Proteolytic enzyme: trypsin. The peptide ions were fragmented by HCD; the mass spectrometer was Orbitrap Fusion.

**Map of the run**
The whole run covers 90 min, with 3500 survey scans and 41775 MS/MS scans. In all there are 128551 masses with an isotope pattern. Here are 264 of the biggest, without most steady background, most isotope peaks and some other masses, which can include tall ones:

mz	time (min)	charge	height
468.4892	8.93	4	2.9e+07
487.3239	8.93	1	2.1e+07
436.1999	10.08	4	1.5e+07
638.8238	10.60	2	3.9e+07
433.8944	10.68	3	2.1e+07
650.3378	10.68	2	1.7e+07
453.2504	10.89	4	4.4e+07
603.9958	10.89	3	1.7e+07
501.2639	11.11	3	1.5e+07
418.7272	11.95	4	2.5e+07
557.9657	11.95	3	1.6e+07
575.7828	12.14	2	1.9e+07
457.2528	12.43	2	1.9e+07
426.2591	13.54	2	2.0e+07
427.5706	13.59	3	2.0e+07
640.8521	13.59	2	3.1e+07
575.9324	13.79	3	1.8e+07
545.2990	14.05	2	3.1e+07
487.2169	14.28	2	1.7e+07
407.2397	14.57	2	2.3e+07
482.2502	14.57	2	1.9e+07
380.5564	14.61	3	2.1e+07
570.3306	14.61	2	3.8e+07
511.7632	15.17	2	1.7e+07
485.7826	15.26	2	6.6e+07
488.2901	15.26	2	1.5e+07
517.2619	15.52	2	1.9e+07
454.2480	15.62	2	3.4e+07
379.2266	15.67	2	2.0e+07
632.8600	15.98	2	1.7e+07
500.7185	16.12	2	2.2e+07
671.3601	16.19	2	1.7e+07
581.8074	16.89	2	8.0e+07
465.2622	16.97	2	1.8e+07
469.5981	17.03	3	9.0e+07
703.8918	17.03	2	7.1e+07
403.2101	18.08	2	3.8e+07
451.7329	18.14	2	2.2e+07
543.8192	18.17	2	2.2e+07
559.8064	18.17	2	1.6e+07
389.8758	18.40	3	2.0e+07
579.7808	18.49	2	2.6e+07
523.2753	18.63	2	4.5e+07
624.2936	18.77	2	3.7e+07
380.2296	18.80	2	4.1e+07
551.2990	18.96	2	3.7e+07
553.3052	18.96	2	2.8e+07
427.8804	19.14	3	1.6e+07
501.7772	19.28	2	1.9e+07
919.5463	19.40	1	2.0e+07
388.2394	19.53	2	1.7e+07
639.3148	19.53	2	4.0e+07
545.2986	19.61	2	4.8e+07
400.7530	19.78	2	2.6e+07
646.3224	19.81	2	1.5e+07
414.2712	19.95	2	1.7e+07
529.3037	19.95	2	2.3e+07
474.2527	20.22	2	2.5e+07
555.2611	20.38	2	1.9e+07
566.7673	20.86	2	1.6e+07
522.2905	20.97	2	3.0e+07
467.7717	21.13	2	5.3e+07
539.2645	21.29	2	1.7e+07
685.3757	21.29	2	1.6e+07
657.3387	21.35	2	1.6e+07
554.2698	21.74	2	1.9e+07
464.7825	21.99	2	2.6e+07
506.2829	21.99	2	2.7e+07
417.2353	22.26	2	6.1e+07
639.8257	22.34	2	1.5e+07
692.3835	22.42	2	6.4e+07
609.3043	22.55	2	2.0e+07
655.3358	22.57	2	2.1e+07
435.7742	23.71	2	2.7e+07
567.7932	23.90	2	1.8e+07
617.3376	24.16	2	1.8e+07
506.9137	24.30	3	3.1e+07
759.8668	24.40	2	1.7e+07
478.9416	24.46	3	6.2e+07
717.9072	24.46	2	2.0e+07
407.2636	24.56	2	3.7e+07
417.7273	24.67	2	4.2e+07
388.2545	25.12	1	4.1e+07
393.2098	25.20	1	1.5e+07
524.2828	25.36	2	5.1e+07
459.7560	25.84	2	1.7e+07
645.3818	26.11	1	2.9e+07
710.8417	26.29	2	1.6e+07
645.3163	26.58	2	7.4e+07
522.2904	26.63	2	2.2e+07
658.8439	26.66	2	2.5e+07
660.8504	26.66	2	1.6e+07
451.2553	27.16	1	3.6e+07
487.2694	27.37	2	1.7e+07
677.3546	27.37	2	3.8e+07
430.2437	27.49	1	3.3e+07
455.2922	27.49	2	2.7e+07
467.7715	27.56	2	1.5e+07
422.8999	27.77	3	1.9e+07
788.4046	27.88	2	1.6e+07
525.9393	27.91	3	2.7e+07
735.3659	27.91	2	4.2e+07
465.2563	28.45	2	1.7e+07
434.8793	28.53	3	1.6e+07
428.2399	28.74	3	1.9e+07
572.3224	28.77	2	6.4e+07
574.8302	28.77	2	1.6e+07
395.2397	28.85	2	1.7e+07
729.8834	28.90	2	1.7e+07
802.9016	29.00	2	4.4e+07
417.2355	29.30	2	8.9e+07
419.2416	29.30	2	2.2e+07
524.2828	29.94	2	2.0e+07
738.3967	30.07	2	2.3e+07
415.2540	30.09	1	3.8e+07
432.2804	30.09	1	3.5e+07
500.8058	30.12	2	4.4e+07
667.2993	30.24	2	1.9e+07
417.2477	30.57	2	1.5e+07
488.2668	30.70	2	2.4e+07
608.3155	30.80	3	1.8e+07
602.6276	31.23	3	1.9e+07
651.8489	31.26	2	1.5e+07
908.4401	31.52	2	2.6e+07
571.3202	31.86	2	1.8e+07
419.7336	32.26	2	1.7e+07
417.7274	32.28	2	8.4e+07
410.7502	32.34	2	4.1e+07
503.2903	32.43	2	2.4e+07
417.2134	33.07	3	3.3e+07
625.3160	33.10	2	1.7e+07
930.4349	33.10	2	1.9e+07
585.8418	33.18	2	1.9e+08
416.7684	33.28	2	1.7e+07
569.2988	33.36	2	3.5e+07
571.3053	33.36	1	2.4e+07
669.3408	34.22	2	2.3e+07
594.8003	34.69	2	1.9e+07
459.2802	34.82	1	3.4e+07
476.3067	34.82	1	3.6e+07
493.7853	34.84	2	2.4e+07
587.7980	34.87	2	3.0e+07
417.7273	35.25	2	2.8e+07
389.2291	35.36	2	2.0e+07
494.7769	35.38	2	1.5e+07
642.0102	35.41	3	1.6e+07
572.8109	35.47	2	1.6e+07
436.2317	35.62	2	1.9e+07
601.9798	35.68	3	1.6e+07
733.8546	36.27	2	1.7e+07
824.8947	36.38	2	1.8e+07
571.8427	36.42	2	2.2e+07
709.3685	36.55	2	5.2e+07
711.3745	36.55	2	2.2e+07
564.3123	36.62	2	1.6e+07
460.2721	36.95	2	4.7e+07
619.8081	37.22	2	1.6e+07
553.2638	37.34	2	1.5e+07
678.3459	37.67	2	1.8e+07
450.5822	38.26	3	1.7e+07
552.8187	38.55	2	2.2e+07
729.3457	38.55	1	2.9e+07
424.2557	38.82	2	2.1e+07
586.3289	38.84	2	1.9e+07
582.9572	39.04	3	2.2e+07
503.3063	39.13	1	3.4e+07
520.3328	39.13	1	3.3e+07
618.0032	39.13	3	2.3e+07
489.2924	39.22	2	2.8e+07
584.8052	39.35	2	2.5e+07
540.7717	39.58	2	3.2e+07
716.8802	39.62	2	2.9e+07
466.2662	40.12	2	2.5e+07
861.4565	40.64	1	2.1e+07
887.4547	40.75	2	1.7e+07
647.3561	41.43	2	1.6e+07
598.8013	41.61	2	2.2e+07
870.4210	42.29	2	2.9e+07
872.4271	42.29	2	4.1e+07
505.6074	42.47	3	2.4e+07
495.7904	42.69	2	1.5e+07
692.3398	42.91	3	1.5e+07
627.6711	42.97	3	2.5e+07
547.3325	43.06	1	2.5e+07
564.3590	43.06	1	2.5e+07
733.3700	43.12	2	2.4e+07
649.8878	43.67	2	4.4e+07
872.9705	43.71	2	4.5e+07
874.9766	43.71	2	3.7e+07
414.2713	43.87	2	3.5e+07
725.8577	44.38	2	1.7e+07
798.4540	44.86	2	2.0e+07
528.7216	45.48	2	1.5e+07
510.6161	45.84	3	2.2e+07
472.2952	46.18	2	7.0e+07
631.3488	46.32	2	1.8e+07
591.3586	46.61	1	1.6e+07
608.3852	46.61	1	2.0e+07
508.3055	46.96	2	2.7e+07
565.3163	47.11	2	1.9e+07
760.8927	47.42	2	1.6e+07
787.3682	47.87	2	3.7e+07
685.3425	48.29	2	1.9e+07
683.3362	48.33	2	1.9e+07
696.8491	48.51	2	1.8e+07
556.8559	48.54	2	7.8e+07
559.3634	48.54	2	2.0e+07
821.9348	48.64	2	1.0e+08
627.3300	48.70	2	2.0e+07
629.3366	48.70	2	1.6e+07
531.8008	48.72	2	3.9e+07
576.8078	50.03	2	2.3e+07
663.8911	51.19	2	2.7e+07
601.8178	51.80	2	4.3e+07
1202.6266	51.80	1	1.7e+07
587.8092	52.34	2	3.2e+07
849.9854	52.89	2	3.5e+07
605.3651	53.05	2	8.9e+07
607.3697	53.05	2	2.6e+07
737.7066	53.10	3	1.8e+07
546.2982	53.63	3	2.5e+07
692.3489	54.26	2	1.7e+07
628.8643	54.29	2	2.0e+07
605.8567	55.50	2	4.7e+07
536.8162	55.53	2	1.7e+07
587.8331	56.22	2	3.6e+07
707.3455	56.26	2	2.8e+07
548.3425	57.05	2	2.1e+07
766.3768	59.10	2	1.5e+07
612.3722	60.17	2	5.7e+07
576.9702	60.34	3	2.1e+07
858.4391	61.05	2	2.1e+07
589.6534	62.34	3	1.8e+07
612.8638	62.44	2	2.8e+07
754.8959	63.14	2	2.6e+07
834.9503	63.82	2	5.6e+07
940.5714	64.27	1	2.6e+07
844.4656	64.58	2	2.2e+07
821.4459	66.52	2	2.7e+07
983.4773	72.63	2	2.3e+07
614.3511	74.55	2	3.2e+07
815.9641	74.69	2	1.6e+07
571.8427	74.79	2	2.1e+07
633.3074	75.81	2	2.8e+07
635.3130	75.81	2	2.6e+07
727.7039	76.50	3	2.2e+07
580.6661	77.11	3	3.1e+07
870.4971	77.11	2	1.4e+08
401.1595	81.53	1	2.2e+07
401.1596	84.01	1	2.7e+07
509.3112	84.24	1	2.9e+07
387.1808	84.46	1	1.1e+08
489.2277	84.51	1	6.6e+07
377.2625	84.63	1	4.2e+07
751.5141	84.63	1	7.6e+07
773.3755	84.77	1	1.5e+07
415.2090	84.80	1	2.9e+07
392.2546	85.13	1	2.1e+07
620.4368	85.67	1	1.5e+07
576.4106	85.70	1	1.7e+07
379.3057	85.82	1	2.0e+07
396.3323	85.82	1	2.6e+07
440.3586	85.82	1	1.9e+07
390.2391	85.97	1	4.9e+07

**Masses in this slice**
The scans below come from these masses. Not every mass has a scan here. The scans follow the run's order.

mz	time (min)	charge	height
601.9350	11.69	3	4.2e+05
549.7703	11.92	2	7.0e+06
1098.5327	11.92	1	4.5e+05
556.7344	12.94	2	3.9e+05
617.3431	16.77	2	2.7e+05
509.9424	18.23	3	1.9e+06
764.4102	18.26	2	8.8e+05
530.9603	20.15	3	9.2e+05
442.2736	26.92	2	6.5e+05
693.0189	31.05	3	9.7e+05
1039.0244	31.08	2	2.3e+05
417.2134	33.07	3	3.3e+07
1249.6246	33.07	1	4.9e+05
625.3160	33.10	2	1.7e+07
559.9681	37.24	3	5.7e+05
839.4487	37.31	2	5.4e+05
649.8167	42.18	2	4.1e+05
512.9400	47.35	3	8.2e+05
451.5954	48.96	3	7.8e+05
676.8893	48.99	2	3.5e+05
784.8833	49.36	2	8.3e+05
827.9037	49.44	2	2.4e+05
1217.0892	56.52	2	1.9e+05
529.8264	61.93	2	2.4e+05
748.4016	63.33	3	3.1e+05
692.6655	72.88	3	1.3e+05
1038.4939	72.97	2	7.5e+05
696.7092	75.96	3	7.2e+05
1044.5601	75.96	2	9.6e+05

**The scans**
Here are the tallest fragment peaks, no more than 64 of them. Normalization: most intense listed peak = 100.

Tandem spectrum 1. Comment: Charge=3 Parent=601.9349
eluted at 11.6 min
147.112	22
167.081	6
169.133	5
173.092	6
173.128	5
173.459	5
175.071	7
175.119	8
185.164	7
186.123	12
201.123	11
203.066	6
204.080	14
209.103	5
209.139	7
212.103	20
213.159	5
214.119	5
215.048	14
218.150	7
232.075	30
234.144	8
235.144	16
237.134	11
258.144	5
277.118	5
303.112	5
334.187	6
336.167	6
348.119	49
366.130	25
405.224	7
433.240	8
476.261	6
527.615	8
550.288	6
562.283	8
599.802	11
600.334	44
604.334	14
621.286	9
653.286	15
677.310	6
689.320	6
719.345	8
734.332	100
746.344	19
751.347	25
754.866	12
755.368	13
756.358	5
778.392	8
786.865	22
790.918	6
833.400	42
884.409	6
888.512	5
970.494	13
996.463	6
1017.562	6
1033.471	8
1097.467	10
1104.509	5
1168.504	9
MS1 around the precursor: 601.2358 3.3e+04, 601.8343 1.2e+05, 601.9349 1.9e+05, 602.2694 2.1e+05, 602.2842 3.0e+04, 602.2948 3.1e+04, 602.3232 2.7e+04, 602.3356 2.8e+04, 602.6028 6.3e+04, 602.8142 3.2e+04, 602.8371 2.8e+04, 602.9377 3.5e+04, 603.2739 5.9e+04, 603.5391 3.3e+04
Fragment ions:
* 147.112 = y1
* 689.320 = y7
* 746.344 = y8
* 1097.467 = y11
* 1168.504 = y12
* 653.286 = y13^2+
* 751.347 = y15^2+
* 786.865 = y16^2+
* 232.075 = b2
* 303.112 = b3
* 258.144 = y2-18
* 1033.471 = y11-64
* 1104.509 = y12-64
* 621.286 = y13-64^2+
* 719.345 = y15-64^2+
* 754.866 = y16-64^2+
* 204.080 = a2
* 334.187 = int PVH
* 405.224 = int APVH
* 755.368 = y16-64^2+ iso1
Sequences that fit:
1) AC[+57.0215]APVHAGFM[+15.9949]GGGGNQEK, strong, 90%

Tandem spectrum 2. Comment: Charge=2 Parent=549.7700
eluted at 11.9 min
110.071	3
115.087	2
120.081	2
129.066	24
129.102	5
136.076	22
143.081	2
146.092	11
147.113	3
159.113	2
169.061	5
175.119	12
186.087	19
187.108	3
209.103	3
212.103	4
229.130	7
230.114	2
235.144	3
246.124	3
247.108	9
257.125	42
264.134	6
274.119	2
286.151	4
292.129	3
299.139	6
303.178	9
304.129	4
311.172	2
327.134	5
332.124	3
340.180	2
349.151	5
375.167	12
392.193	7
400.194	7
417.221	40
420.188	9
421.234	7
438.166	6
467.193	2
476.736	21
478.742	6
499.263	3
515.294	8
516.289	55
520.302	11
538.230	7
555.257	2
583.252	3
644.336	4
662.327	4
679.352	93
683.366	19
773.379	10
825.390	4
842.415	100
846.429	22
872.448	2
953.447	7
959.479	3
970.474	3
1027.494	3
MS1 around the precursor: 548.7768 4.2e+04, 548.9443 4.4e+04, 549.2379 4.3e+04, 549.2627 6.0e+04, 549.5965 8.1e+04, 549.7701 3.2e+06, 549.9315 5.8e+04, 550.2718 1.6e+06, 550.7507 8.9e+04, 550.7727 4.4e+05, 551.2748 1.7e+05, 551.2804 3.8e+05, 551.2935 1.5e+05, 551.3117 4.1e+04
Fragment ions:
* 175.119 = y1
* 303.178 = y2
* 417.221 = y3
* 516.289 = y4
* 679.352 = y5
* 340.180 = y5^2+
* 842.415 = y6
* 970.474 = y7
* 1027.494 = y8
* 129.066 = b2
* 257.125 = b3
* 420.188 = b4
* 583.252 = b5
* 286.151 = y2-17
* 400.194 = y3-17
* 499.263 = y4-17
* 662.327 = y5-17
* 825.390 = y6-17
* 953.447 = y7-17
* 229.130 = a3
* 392.193 = a4
* 555.257 = a5
* 186.087 = int GQ
* 264.134 = int QY-28
* 292.129 = int QY
* 299.139 = int YY-28
* 327.134 = int YY
* 349.151 = int GQY
* 136.076 = Y immonium
Sequences that fit:
1) AGQYYVNQR, very strong, 99%

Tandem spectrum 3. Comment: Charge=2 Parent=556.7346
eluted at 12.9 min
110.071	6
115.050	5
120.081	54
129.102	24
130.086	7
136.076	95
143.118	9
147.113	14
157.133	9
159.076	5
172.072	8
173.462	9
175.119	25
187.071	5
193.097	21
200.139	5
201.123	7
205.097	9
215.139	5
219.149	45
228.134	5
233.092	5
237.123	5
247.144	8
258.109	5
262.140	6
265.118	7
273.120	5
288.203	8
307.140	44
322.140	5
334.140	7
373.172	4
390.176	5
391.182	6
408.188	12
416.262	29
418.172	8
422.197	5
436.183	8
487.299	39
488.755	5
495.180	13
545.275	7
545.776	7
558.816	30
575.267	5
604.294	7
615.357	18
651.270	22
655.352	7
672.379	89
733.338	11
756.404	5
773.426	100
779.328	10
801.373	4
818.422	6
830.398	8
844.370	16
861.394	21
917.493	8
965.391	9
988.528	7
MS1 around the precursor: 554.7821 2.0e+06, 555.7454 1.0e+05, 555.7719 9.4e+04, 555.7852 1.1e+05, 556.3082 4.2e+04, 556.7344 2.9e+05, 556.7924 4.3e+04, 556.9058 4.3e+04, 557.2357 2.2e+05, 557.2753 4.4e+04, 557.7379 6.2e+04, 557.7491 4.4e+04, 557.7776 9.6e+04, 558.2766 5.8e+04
Fragment ions:
* 175.119 = y1
* 495.180 = y3
* 651.270 = y5
* 779.328 = y6
* 965.391 = y8
* 205.097 = b2
* 334.140 = b3
* 120.081 = F immonium
Sequences that fit:
1) FGEQGVC[+57.0215]C[+57.0215]R, very strong, 99%

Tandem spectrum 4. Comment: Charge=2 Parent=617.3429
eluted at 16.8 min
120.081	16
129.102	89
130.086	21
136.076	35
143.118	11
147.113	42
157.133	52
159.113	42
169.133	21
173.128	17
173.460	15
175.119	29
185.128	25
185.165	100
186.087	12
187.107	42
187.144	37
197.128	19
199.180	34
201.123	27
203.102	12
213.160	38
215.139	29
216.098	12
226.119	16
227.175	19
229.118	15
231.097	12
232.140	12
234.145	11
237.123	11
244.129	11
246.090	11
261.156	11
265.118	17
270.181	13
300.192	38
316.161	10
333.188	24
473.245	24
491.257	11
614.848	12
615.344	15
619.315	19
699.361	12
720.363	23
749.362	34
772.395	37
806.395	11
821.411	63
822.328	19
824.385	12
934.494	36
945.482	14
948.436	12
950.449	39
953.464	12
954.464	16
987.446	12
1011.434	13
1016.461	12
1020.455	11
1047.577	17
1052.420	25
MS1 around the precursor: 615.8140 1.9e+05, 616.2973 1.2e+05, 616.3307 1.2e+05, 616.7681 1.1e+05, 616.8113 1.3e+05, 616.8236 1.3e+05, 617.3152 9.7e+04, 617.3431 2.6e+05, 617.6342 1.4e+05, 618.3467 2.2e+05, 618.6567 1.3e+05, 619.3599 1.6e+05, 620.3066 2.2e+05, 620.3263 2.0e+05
Fragment ions:
* 175.119 = y1
* 491.257 = y4
* 619.315 = y5
* 720.363 = y6
* 821.411 = y7
* 934.494 = y8
* 1047.577 = y9
* 187.107 = b2
* 300.192 = b3
* 473.245 = y4-18
* 159.113 = a2
Sequences that fit:
1) SVLLTTQSQTR, very strong, 99%

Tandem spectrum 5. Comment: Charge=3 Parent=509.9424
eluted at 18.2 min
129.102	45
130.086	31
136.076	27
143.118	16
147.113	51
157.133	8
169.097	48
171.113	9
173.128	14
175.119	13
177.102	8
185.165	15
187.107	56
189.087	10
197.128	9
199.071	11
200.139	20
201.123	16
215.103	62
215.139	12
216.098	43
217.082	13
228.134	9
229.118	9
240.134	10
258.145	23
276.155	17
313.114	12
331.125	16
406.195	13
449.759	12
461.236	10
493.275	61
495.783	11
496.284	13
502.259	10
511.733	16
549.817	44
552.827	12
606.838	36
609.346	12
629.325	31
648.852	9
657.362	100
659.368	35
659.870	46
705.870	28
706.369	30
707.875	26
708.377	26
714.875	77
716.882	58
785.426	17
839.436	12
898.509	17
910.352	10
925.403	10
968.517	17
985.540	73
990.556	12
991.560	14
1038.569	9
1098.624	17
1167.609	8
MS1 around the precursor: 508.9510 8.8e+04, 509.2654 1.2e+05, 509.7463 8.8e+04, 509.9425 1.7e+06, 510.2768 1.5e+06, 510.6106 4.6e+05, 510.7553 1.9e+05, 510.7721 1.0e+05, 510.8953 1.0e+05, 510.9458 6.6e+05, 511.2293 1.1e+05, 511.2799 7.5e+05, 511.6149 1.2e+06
Fragment ions:
* 147.113 = y1
* 276.155 = y2
* 461.236 = y4
* 629.325 = y6
* 785.426 = y7
* 898.509 = y8
* 449.759 = y8^2+
* 985.540 = y9
* 493.275 = y9^2+
* 1098.624 = y10
* 549.817 = y10^2+
* 606.838 = y11^2+
* 657.362 = y12^2+
* 714.875 = y13^2+
* 215.103 = b2
* 129.102 = y1-18
* 130.086 = y1-17
* 258.145 = y2-18
* 968.517 = y9-17
* 648.852 = y12-17^2+
* 705.870 = y13-18^2+
* 187.107 = a2
* 169.097 = int PA
* 173.128 = int IS-28
* 189.087 = int DT-28
* 199.071 = int DT-18
* 200.139 = int NI-28
* 201.123 = int IS
* 216.098 = int TN
* 217.082 = int DT
* 228.134 = int NI
* 313.114 = int DTN-18
* 331.125 = int DTN
* 706.369 = y13-18^2+ iso1
Sequences that fit:
1) VDTNISIRPAGQEK, very strong, 99%

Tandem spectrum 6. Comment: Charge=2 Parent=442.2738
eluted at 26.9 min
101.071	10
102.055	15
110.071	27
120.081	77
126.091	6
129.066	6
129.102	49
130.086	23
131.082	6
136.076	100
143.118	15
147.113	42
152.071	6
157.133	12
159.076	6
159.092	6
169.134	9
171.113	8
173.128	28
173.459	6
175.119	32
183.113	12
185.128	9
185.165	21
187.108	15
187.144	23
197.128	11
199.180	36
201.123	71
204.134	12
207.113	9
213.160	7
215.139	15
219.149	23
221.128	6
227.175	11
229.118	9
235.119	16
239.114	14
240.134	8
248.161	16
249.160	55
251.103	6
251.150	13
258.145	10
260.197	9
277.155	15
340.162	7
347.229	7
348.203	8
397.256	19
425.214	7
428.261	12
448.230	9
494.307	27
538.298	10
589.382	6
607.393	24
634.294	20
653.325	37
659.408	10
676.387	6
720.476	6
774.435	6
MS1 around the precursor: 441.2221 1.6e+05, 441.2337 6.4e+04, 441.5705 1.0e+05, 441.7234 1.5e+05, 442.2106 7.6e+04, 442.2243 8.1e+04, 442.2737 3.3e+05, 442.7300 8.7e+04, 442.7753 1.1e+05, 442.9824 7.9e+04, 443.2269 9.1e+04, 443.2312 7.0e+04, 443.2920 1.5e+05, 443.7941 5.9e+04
Fragment ions:
* 147.113 = y1
* 260.197 = y2
* 397.256 = y3
* 494.307 = y4
* 607.393 = y5
* 720.476 = y6
* 277.155 = b2
* 129.102 = y1-18
* 130.086 = y1-17
* 249.160 = a2
* 348.203 = int LPH
* 110.071 = H immonium
* 136.076 = Y immonium
Sequences that fit:
1) YILPHLK, strong, 95%

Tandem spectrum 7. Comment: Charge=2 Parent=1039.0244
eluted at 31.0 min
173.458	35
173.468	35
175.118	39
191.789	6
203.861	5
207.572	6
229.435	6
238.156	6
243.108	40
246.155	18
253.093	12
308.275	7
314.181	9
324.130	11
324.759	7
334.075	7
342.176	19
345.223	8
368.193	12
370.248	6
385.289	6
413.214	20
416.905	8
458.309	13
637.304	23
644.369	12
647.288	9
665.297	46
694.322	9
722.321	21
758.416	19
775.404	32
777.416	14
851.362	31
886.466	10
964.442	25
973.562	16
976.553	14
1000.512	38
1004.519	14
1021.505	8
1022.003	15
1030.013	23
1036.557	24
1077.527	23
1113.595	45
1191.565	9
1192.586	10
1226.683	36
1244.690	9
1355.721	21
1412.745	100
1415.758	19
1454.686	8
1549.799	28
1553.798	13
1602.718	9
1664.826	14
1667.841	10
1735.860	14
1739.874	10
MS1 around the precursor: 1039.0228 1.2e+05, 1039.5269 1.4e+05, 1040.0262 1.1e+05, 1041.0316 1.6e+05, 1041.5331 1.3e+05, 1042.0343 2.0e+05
Fragment ions:
* 175.118 = y1
* 246.155 = y2
* 345.223 = y3
* 458.309 = y4
* 644.369 = y6
* 758.416 = y7
* 886.466 = y8
* 1000.512 = y9
* 1113.595 = y10
* 1226.683 = y11
* 1355.721 = y12
* 1412.745 = y13
* 1549.799 = y14
* 775.404 = y14^2+
* 1664.826 = y15
* 1735.860 = y16
* 243.108 = b3
* 342.176 = b4
* 413.214 = b5
* 665.297 = b7
* 722.321 = b8
* 851.362 = b9
* 964.442 = b10
* 1077.527 = b11
* 1191.565 = b12
* 647.288 = b7-18
* 1602.718 = b16-17
* 314.181 = a4
* 637.304 = a7
* 694.322 = a8
* 1030.013 = p-18^2+
* 253.093 = int DH
* 324.130 = int ADH
Sequences that fit:
1) GGQVADHGEILNQNGELVAR, very strong, 99%

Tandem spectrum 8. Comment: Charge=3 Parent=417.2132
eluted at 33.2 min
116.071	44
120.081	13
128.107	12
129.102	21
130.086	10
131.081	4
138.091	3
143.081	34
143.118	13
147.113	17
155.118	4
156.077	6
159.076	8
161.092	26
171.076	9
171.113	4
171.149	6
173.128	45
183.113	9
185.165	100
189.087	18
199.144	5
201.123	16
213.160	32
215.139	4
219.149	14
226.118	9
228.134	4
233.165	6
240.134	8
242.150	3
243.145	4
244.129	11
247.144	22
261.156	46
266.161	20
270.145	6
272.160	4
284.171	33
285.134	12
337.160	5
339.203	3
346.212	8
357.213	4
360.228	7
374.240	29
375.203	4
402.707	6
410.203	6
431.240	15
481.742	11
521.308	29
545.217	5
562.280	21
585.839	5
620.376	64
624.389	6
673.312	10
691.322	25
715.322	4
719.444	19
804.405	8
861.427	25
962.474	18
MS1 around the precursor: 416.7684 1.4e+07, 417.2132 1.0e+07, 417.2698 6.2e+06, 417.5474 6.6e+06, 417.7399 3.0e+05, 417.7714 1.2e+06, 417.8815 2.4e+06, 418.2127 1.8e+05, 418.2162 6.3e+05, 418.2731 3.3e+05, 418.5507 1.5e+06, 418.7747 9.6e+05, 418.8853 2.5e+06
Fragment ions:
* 147.113 = y1
* 284.171 = y2
* 431.240 = y3
* 562.280 = y4
* 691.322 = y5
* 804.405 = y6
* 402.707 = y6^2+
* 861.427 = y7
* 962.474 = y8
* 481.742 = y8^2+
* 189.087 = b2
* 129.102 = y1-18
* 130.086 = y1-17
* 266.161 = y2-18
* 673.312 = y5-18
* 337.160 = y5-18^2+
* 171.076 = b2-18
* 270.145 = b3-18
* 161.092 = a2
* 272.160 = int TGL
* 545.217 = int EMFH
* 120.081 = F immonium
Sequences that fit:
1) STVTGLEMFHK, very strong, 99%

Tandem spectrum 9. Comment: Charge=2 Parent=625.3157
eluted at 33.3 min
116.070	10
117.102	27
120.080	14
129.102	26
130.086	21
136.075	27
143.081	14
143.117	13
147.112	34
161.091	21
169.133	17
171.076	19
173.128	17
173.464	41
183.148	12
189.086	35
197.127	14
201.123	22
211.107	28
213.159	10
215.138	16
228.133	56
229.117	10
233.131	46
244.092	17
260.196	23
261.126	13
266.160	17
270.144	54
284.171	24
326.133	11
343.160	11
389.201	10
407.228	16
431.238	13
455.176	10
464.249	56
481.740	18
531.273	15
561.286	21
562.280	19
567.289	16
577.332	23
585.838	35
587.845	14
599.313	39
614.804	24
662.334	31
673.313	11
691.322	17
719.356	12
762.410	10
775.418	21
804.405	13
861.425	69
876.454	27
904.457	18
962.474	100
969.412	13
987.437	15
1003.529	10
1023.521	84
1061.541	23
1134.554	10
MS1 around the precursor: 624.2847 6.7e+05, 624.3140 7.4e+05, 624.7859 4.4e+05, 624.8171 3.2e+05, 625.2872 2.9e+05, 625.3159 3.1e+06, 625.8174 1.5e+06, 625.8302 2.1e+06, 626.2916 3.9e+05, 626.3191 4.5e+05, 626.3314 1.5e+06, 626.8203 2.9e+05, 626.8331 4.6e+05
Same neutral mass as scan 8, at another charge and at about the same time. Recurring here: that scan's y2, y3, y4, y5, y6, y7, y8 and y8^2+.
Fragment ions:
* 147.112 = y1
* 284.171 = y2
* 431.238 = y3
* 562.280 = y4
* 691.322 = y5
* 804.405 = y6
* 861.425 = y7
* 962.474 = y8
* 481.740 = y8^2+
* 1061.541 = y9
* 531.273 = y9^2+
* 189.086 = b2
* 389.201 = b4
* 129.102 = y1-18
* 130.086 = y1-17
* 266.160 = y2-18
* 673.313 = y5-18
* 171.076 = b2-18
* 270.144 = b3-18
* 161.091 = a2
* 120.080 = F immonium
Sequences that fit:
1) STVTGLEMFHK, very strong, 99%
Likely also present: VQFNNAIGPYK, 2+, precursor 625.83. Ions: b2 228.133, y3 407.228, y4 464.249, y5 577.332, y7 762.410, y8 876.454, y9 1023.521

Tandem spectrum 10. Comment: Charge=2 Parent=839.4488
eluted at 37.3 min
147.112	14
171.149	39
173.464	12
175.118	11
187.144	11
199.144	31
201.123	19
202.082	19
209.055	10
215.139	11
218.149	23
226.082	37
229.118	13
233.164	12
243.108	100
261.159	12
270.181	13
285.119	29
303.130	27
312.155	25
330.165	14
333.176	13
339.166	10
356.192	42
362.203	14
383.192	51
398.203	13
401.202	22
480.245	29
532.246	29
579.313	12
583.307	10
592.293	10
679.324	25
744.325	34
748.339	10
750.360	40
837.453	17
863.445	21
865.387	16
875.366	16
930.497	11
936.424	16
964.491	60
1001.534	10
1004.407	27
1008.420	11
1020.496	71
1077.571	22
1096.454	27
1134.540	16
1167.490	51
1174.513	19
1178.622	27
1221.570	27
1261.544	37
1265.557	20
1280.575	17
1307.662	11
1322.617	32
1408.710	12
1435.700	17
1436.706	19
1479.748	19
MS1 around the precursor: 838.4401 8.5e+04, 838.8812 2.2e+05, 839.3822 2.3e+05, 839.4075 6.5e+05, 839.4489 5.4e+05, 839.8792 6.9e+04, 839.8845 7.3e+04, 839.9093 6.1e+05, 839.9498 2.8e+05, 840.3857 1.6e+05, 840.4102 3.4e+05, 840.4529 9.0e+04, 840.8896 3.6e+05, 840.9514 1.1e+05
Fragment ions:
* 147.112 = y1
* 218.149 = y2
* 362.203 = y4
* 592.293 = y6
* 679.324 = y7
* 750.360 = y8
* 863.445 = y9
* 964.491 = y10
* 1077.571 = y11
* 1178.622 = y12
* 1307.662 = y13
* 1408.710 = y14
* 1479.748 = y15
* 199.144 = b2
* 270.181 = b3
* 201.123 = y2-17
* 583.307 = b6-18
* 171.149 = a2
* 401.202 = int VATE
Sequences that fit:
1) VVATETITLASTESGAK, very strong, 99%
Likely also present: SNTISGIEMPDGENGR, 2+, precursor 838.88. Ions: y1 175.118, b2 202.082, b3 303.130, y5 532.246, y7 744.325, y8 875.366, y9 1004.407, y11 1174.513, y12 1261.544

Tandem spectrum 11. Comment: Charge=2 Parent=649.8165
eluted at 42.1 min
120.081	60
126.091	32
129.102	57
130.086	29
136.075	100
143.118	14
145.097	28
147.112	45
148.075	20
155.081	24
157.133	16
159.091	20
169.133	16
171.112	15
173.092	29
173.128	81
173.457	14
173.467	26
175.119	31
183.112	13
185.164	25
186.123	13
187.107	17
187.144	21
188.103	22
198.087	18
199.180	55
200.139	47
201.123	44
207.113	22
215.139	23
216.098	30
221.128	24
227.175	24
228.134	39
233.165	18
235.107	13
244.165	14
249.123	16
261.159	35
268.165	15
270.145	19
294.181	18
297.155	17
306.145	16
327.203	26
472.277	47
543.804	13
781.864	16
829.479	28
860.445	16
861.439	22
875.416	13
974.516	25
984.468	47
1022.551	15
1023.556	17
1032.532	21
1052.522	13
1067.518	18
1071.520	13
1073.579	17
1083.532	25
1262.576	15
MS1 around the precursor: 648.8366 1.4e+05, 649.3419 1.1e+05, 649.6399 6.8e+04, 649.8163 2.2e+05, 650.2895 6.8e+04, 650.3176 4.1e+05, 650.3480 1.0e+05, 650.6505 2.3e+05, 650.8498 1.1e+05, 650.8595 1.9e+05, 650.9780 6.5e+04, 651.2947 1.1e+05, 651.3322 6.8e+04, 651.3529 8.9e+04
Fragment ions:
* 147.112 = y1
* 472.277 = y4
* 984.468 = y8
* 1083.532 = y9
* 216.098 = b2
* 129.102 = y1-18
* 130.086 = y1-17
* 198.087 = b2-18
* 297.155 = b3-18
* 188.103 = a2
* 120.081 = F immonium
* 136.075 = Y immonium
Sequences that fit:
1) NTVSDYFPVEK, moderate, 80%

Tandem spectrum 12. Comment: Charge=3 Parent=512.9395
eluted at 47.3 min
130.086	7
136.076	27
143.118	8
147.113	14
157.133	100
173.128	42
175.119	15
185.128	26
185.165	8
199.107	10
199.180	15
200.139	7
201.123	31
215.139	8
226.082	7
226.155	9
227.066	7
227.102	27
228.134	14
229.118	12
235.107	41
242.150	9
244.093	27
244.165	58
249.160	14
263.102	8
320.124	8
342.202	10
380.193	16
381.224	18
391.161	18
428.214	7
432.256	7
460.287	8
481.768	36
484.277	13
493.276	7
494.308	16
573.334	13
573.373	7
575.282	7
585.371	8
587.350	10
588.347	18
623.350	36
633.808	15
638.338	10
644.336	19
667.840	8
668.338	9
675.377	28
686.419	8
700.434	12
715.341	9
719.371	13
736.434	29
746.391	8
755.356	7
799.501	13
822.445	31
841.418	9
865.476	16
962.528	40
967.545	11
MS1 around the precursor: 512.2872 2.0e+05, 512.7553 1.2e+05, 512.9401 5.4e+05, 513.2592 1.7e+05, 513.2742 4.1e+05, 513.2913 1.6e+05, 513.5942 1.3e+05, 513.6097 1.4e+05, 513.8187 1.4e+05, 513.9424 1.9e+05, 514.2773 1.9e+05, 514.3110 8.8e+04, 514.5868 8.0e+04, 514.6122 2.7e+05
Fragment ions:
* 147.113 = y1
* 244.165 = y2
* 381.224 = y3
* 494.308 = y4
* 623.350 = y5
* 736.434 = y6
* 865.476 = y7
* 962.528 = y8
* 481.768 = y8^2+
* 185.128 = b2
* 428.214 = b4
* 575.282 = b5
* 130.086 = y1-17
* 226.155 = y2-18
* 667.840 = y11-18^2+
* 668.338 = y11-17^2+
* 157.133 = a2
* 380.193 = int EIH
* 391.161 = int QDF
* 493.276 = int IEIH
* 719.371 = int PEIEIH
Sequences that fit:
1) ALQDFPEIEIHPK, very strong, 99%

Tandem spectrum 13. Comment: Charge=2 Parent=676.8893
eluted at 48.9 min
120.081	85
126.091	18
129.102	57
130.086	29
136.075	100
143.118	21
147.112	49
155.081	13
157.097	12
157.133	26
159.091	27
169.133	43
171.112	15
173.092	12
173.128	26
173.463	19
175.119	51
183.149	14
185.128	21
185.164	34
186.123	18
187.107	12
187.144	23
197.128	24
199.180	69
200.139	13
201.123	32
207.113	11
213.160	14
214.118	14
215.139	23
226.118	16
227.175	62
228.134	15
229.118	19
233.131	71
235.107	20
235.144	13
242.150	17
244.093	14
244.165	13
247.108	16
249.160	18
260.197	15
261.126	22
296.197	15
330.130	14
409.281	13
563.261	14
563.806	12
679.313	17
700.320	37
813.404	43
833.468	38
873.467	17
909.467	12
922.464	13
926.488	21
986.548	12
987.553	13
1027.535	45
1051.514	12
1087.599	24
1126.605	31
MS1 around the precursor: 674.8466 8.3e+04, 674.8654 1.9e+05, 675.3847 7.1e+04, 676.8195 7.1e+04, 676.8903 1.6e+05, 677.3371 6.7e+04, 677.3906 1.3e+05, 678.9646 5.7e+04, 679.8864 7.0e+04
Fragment ions:
* 175.119 = y1
* 563.261 = y4
* 700.320 = y5
* 813.404 = y6
* 926.488 = y7
* 1027.535 = y8
* 1126.605 = y9
* 563.806 = y9^2+
* 227.175 = b2
* 909.467 = y7-17
* 409.281 = b4-18
* 199.180 = a2
Sequences that fit:
1) ILVTLLHEMQR, very strong, 99%

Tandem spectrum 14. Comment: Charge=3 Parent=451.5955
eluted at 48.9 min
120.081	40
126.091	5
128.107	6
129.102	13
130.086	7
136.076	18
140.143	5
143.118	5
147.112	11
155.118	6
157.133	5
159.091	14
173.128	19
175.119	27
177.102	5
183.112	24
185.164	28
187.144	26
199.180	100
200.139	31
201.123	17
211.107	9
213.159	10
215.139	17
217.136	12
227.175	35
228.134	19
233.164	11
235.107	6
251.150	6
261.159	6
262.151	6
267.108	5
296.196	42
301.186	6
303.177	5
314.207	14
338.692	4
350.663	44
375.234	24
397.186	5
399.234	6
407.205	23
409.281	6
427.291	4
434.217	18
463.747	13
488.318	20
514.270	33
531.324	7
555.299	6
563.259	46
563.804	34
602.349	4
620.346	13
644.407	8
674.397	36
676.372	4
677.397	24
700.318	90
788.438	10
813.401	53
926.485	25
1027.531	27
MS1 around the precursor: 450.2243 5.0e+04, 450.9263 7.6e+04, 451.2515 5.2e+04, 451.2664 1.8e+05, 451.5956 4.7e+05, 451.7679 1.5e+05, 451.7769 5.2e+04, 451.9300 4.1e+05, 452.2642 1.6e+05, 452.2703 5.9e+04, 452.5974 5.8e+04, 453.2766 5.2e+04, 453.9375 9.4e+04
Same neutral mass as scan 13, at another charge and at about the same time. Shared peaks include that scan's b2, y1, y4, y5, y6, y7, y8 and y9^2+.
Fragment ions:
* 175.119 = y1
* 303.177 = y2
* 434.217 = y3
* 563.259 = y4
* 700.318 = y5
* 350.663 = y5^2+
* 813.401 = y6
* 407.205 = y6^2+
* 926.485 = y7
* 463.747 = y7^2+
* 1027.531 = y8
* 514.270 = y8^2+
* 563.804 = y9^2+
* 620.346 = y10^2+
* 227.175 = b2
* 427.291 = b4
* 409.281 = b4-18
* 199.180 = a2
* 173.128 = int VT-28
* 183.112 = int VT-18
* 185.164 = int LV-28
* 187.144 = int TL-28
* 201.123 = int VT
* 213.159 = int LV
* 215.139 = int TL
* 251.150 = int LH
* 267.108 = int HE
* 296.196 = int LVT-18
* 314.207 = int LVT
Sequences that fit:
1) ILVTLLHEMQR, very strong, 99%

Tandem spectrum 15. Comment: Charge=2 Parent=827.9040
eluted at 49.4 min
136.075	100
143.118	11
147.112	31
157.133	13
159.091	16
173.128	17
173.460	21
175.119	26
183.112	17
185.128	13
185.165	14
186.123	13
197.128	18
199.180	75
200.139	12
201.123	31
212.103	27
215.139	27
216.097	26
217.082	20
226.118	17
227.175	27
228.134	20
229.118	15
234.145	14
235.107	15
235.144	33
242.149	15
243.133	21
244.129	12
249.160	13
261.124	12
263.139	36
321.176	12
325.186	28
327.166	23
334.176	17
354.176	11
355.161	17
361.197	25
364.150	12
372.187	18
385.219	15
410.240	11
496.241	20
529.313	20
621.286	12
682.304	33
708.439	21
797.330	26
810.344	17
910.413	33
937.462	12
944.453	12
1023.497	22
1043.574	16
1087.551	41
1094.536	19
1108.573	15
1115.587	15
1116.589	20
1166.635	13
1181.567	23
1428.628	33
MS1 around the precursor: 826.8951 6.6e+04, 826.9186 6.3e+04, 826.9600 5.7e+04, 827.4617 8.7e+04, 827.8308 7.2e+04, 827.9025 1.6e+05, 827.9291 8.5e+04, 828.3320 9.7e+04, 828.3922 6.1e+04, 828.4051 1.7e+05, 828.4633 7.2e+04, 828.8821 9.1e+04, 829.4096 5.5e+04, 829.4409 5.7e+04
Fragment ions:
* 147.112 = y1
* 496.241 = y4
* 682.304 = y6
* 797.330 = y7
* 910.413 = y8
* 1023.497 = y9
* 1094.536 = y10
* 1181.567 = y11
* 1428.628 = y13
* 227.175 = b2
* 199.180 = a2
* 136.075 = Y immonium
Sequences that fit:
1) LISC[+57.0215]SALLDGEYGEK, very strong, 99%

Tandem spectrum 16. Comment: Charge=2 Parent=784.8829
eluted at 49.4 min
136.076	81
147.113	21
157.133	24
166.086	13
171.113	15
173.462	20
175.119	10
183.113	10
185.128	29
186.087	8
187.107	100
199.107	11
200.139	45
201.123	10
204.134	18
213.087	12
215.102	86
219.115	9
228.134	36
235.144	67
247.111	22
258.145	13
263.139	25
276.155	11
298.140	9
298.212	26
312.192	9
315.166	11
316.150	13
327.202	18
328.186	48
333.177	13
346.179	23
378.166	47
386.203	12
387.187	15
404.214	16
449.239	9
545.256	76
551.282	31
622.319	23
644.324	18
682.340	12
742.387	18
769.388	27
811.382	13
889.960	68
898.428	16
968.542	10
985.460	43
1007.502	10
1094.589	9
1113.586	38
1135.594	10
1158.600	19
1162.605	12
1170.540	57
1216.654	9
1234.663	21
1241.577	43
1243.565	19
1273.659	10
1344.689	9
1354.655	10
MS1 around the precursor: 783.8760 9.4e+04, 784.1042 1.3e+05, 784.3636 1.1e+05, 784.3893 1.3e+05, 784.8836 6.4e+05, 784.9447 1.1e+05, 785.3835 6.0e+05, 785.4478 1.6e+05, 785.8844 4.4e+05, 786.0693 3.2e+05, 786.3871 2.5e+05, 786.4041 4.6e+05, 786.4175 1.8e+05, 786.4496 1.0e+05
Fragment ions:
* 147.113 = y1
* 276.155 = y2
* 404.214 = y3
* 551.282 = y4
* 622.319 = y5
* 769.388 = y6
* 898.428 = y7
* 985.460 = y8
* 1170.540 = y10
* 1241.577 = y11
* 1354.655 = y12
* 215.102 = b2
* 328.186 = b3
* 258.145 = y2-18
* 386.203 = y3-18
* 387.187 = y3-17
* 187.107 = a2
Sequences that fit:
1) DVLAGQSEFAFQEK, very strong, 99%

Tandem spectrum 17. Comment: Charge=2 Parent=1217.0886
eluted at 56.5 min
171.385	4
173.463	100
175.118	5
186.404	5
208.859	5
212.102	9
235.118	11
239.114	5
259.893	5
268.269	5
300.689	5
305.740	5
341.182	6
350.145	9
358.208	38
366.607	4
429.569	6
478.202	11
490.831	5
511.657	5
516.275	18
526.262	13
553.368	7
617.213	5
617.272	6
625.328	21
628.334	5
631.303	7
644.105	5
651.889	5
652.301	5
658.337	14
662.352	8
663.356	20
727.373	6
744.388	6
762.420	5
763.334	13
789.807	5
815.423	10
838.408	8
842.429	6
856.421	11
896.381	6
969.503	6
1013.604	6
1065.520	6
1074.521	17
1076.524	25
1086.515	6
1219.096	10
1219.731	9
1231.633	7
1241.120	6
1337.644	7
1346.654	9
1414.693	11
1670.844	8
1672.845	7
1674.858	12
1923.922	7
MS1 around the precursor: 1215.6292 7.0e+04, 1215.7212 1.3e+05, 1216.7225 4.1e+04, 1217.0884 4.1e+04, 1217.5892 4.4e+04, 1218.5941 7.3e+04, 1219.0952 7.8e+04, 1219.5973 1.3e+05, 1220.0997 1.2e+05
Fragment ions:
* 358.208 = y3
* 516.275 = y5
* 631.303 = y6
* 744.388 = y7
* 815.423 = y8
* 1231.633 = y12
* 1346.654 = y13
* 1670.844 = y16
* 1074.521 = y20^2+
* 763.334 = b7
* 341.182 = y3-17
* 1065.520 = y20-18^2+
* 617.272 = b6-18
* 350.145 = int DPH
* 478.202 = int PHDQ
Sequences that fit:
1) GLDPHDQPNIDATMIALDGTPNK, strong, 90%

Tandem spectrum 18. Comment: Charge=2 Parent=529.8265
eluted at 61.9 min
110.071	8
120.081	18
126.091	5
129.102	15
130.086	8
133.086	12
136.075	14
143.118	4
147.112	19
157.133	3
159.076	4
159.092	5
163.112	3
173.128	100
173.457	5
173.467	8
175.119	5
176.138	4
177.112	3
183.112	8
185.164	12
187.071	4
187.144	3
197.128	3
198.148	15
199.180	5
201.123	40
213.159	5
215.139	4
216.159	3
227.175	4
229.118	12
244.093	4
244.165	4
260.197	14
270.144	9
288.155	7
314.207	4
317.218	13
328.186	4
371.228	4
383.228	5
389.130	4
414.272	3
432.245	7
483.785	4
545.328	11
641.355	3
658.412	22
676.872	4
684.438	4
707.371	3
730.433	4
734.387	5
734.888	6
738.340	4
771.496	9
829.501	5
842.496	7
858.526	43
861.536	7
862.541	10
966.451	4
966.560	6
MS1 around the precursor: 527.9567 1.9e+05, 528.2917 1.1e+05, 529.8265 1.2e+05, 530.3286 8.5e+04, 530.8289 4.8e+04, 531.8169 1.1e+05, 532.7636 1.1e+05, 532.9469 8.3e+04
Fragment ions:
* 147.112 = y1
* 260.197 = y2
* 317.218 = y3
* 432.245 = y4
* 545.328 = y5
* 658.412 = y6
* 771.496 = y7
* 858.526 = y8
* 201.123 = b2
* 288.155 = b3
* 129.102 = y1-18
* 130.086 = y1-17
* 183.112 = b2-18
* 270.144 = b3-18
* 383.228 = b4-18
* 173.128 = a2
* 199.180 = int IL-28
* 227.175 = int IL
* 229.118 = int ID
* 314.207 = int LSI
Sequences that fit:
1) SLSILIDGLK, very strong, 99%

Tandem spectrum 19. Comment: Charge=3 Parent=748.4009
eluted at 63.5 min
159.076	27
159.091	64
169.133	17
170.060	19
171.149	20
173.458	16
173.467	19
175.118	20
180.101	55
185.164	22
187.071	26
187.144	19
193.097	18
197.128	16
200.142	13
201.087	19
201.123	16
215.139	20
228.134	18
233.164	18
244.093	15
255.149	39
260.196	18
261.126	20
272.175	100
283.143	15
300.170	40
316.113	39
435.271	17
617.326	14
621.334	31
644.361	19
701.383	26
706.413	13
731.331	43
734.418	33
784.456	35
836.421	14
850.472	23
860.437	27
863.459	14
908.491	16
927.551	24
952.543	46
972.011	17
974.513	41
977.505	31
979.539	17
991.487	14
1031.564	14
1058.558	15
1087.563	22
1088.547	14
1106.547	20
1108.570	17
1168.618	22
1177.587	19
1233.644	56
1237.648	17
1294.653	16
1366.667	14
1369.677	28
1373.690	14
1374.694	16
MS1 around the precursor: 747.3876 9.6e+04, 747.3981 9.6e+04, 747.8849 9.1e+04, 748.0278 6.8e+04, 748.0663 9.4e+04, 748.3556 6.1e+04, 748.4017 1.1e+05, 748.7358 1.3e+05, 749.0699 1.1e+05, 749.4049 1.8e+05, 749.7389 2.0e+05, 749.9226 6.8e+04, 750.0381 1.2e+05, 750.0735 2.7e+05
Fragment ions:
* 260.196 = y2
* 784.456 = y7
* 952.543 = y9
* 1168.618 = y11
* 850.472 = y16^2+
* 972.011 = y18^2+
* 300.170 = b2
* 1369.677 = b12-18
* 272.175 = a2
* 435.271 = int IAHL
* 159.091 = W immonium
Sequences that fit:
1) WLDQPIAHLSEPAPIENAIK as its M+1 isotope, strong, 90%

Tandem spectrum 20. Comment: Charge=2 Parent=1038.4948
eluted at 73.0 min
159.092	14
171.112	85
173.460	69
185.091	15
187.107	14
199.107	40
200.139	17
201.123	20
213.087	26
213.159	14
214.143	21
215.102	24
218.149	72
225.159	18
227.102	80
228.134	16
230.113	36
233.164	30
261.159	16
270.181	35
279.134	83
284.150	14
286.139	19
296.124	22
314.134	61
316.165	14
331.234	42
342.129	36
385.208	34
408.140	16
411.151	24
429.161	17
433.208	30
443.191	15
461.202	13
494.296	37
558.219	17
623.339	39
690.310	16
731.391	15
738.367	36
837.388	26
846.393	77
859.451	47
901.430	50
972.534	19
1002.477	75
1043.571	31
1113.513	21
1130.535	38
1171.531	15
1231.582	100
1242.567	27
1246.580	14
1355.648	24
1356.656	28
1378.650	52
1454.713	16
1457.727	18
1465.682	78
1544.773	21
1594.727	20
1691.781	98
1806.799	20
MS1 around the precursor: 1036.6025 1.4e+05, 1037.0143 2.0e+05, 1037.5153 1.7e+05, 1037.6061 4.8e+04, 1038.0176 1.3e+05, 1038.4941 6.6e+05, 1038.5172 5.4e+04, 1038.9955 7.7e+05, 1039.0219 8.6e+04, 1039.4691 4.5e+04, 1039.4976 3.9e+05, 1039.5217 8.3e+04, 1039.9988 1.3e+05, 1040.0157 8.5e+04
Fragment ions:
* 218.149 = y2
* 331.234 = y3
* 494.296 = y4
* 623.339 = y5
* 738.367 = y6
* 901.430 = y7
* 1002.477 = y8
* 1130.535 = y9
* 1231.582 = y10
* 1378.650 = y11
* 1465.682 = y12
* 1594.727 = y13
* 1691.781 = y14
* 846.393 = y14^2+
* 1806.799 = y15
* 171.112 = b2
* 270.181 = b3
* 385.208 = b4
* 200.139 = y2-18
* 201.123 = y2-17
* 1113.513 = y9-17
* 837.388 = y14-18^2+
* 185.091 = int DP-28
* 187.107 = int VD-28
* 199.107 = int PE-28
* 213.087 = int DP
* 213.159 = int IV
* 215.102 = int VD
* 227.102 = int PE
* 230.113 = int TQ
* 296.124 = int PES-18
* 314.134 = int PES
* 342.129 = int DPE
* 408.140 = int YDE
* 429.161 = int DPES
* 461.202 = int PESF
* 690.310 = int PESFTQ
Sequences that fit:
1) GIVDPESFTQTYDEYIAK, very strong, 99%

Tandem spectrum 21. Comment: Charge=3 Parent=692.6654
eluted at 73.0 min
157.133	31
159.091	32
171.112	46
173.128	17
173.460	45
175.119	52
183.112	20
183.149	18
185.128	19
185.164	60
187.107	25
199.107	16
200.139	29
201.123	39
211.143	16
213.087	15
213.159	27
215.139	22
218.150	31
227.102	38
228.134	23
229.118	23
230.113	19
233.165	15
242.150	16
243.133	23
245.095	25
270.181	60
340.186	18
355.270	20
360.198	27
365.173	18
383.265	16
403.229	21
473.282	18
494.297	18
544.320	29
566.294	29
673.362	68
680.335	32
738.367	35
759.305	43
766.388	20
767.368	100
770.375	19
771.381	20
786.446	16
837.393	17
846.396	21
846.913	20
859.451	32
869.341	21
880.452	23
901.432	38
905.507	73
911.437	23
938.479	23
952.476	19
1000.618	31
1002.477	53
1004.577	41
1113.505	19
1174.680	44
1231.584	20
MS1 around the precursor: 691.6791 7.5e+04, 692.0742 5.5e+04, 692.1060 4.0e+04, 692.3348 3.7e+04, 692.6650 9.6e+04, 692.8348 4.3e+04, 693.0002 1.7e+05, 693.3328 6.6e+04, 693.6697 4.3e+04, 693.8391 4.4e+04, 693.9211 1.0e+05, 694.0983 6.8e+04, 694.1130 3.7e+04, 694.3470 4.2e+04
Same neutral mass as scan 20, in a different charge state and at about the same time. Shared peaks include that scan's b3, y2, y4, y6, y7, y8, y10 and y14^2+.
Fragment ions:
* 218.150 = y2
* 494.297 = y4
* 738.367 = y6
* 901.432 = y7
* 1002.477 = y8
* 1231.584 = y10
* 846.396 = y14^2+
* 171.112 = b2
* 270.181 = b3
* 200.139 = y2-18
* 201.123 = y2-17
* 1113.505 = y9-17
* 837.393 = y14-18^2+
Sequences that fit:
1) GIVDPESFTQTYDEYIAK, very strong, 99%

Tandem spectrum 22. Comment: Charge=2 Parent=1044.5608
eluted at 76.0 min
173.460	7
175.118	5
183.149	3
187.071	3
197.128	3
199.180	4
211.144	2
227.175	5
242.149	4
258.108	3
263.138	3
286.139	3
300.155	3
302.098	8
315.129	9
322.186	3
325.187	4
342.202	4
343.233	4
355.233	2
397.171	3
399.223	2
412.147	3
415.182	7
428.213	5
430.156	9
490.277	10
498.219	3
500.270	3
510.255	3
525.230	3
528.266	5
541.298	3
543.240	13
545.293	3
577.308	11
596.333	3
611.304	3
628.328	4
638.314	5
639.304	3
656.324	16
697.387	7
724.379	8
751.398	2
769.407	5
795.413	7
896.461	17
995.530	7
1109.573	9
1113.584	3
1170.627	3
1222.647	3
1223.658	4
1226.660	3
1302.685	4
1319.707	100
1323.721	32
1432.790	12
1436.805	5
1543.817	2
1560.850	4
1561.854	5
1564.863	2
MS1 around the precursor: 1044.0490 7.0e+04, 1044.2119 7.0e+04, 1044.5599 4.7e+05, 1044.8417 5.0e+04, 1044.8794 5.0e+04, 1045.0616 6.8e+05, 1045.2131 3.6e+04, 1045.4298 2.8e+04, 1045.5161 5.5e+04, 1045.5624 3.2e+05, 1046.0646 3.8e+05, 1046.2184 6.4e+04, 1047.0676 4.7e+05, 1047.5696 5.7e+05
Fragment ions:
* 175.118 = y1
* 322.186 = y2
* 490.277 = y4
* 577.308 = y5
* 724.379 = y6
* 795.413 = y7
* 896.461 = y8
* 995.530 = y9
* 1109.573 = y10
* 1222.647 = y11
* 1319.707 = y12
* 1432.790 = y13
* 1560.850 = y14
* 227.175 = b2
* 342.202 = b3
* 399.223 = b4
* 528.266 = b5
* 656.324 = b6
* 769.407 = b7
* 1302.685 = y12-17
* 1543.817 = y14-17
* 510.255 = b5-18
* 638.314 = b6-18
* 751.398 = b7-18
* 199.180 = a2
* 500.270 = a5
* 628.328 = a6
* 183.149 = int LP-28
* 187.071 = int GE
* 211.144 = int LP
* 242.149 = int QL
* 258.108 = int EQ
* 286.139 = int LDG
* 302.098 = int DGE
* 315.129 = int GEQ
* 325.187 = int PIN
* 415.182 = int LDGE
* 428.213 = int GEQL
* 430.156 = int DGEQ
* 1223.658 = y11 iso1
* 1561.854 = y14 iso1
Sequences that fit:
1) ILDGEQLPINVTAFSPAFR, very strong, 99%

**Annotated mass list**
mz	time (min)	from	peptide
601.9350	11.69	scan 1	AC[+57.0215]APVHAGFM[+15.9949]GGGGNQEK
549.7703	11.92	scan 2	AGQYYVNQR
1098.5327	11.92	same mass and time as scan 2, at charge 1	AGQYYVNQR
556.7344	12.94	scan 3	FGEQGVC[+57.0215]C[+57.0215]R
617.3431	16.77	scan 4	SVLLTTQSQTR
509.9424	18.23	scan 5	VDTNISIRPAGQEK
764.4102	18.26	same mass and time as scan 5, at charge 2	VDTNISIRPAGQEK
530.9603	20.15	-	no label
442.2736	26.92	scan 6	YILPHLK
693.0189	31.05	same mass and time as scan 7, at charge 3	GGQVADHGEILNQNGELVAR
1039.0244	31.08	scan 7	GGQVADHGEILNQNGELVAR
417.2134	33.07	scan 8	STVTGLEMFHK
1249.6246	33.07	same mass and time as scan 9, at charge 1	STVTGLEMFHK
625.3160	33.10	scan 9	STVTGLEMFHK
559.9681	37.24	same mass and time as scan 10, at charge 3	VVATETITLASTESGAK
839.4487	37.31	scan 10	VVATETITLASTESGAK
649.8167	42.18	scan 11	NTVSDYFPVEK (uncertain)
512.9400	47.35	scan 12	ALQDFPEIEIHPK
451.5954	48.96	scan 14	ILVTLLHEMQR
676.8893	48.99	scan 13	ILVTLLHEMQR
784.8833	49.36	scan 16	DVLAGQSEFAFQEK
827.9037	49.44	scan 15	LISC[+57.0215]SALLDGEYGEK
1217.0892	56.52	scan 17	GLDPHDQPNIDATMIALDGTPNK
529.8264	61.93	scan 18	SLSILIDGLK
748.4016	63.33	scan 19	WLDQPIAHLSEPAPIENAIK as its M+1 isotope
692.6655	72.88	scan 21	GIVDPESFTQTYDEYIAK
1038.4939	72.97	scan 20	GIVDPESFTQTYDEYIAK
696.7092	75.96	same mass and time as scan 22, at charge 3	ILDGEQLPINVTAFSPAFR
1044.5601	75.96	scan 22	ILDGEQLPINVTAFSPAFR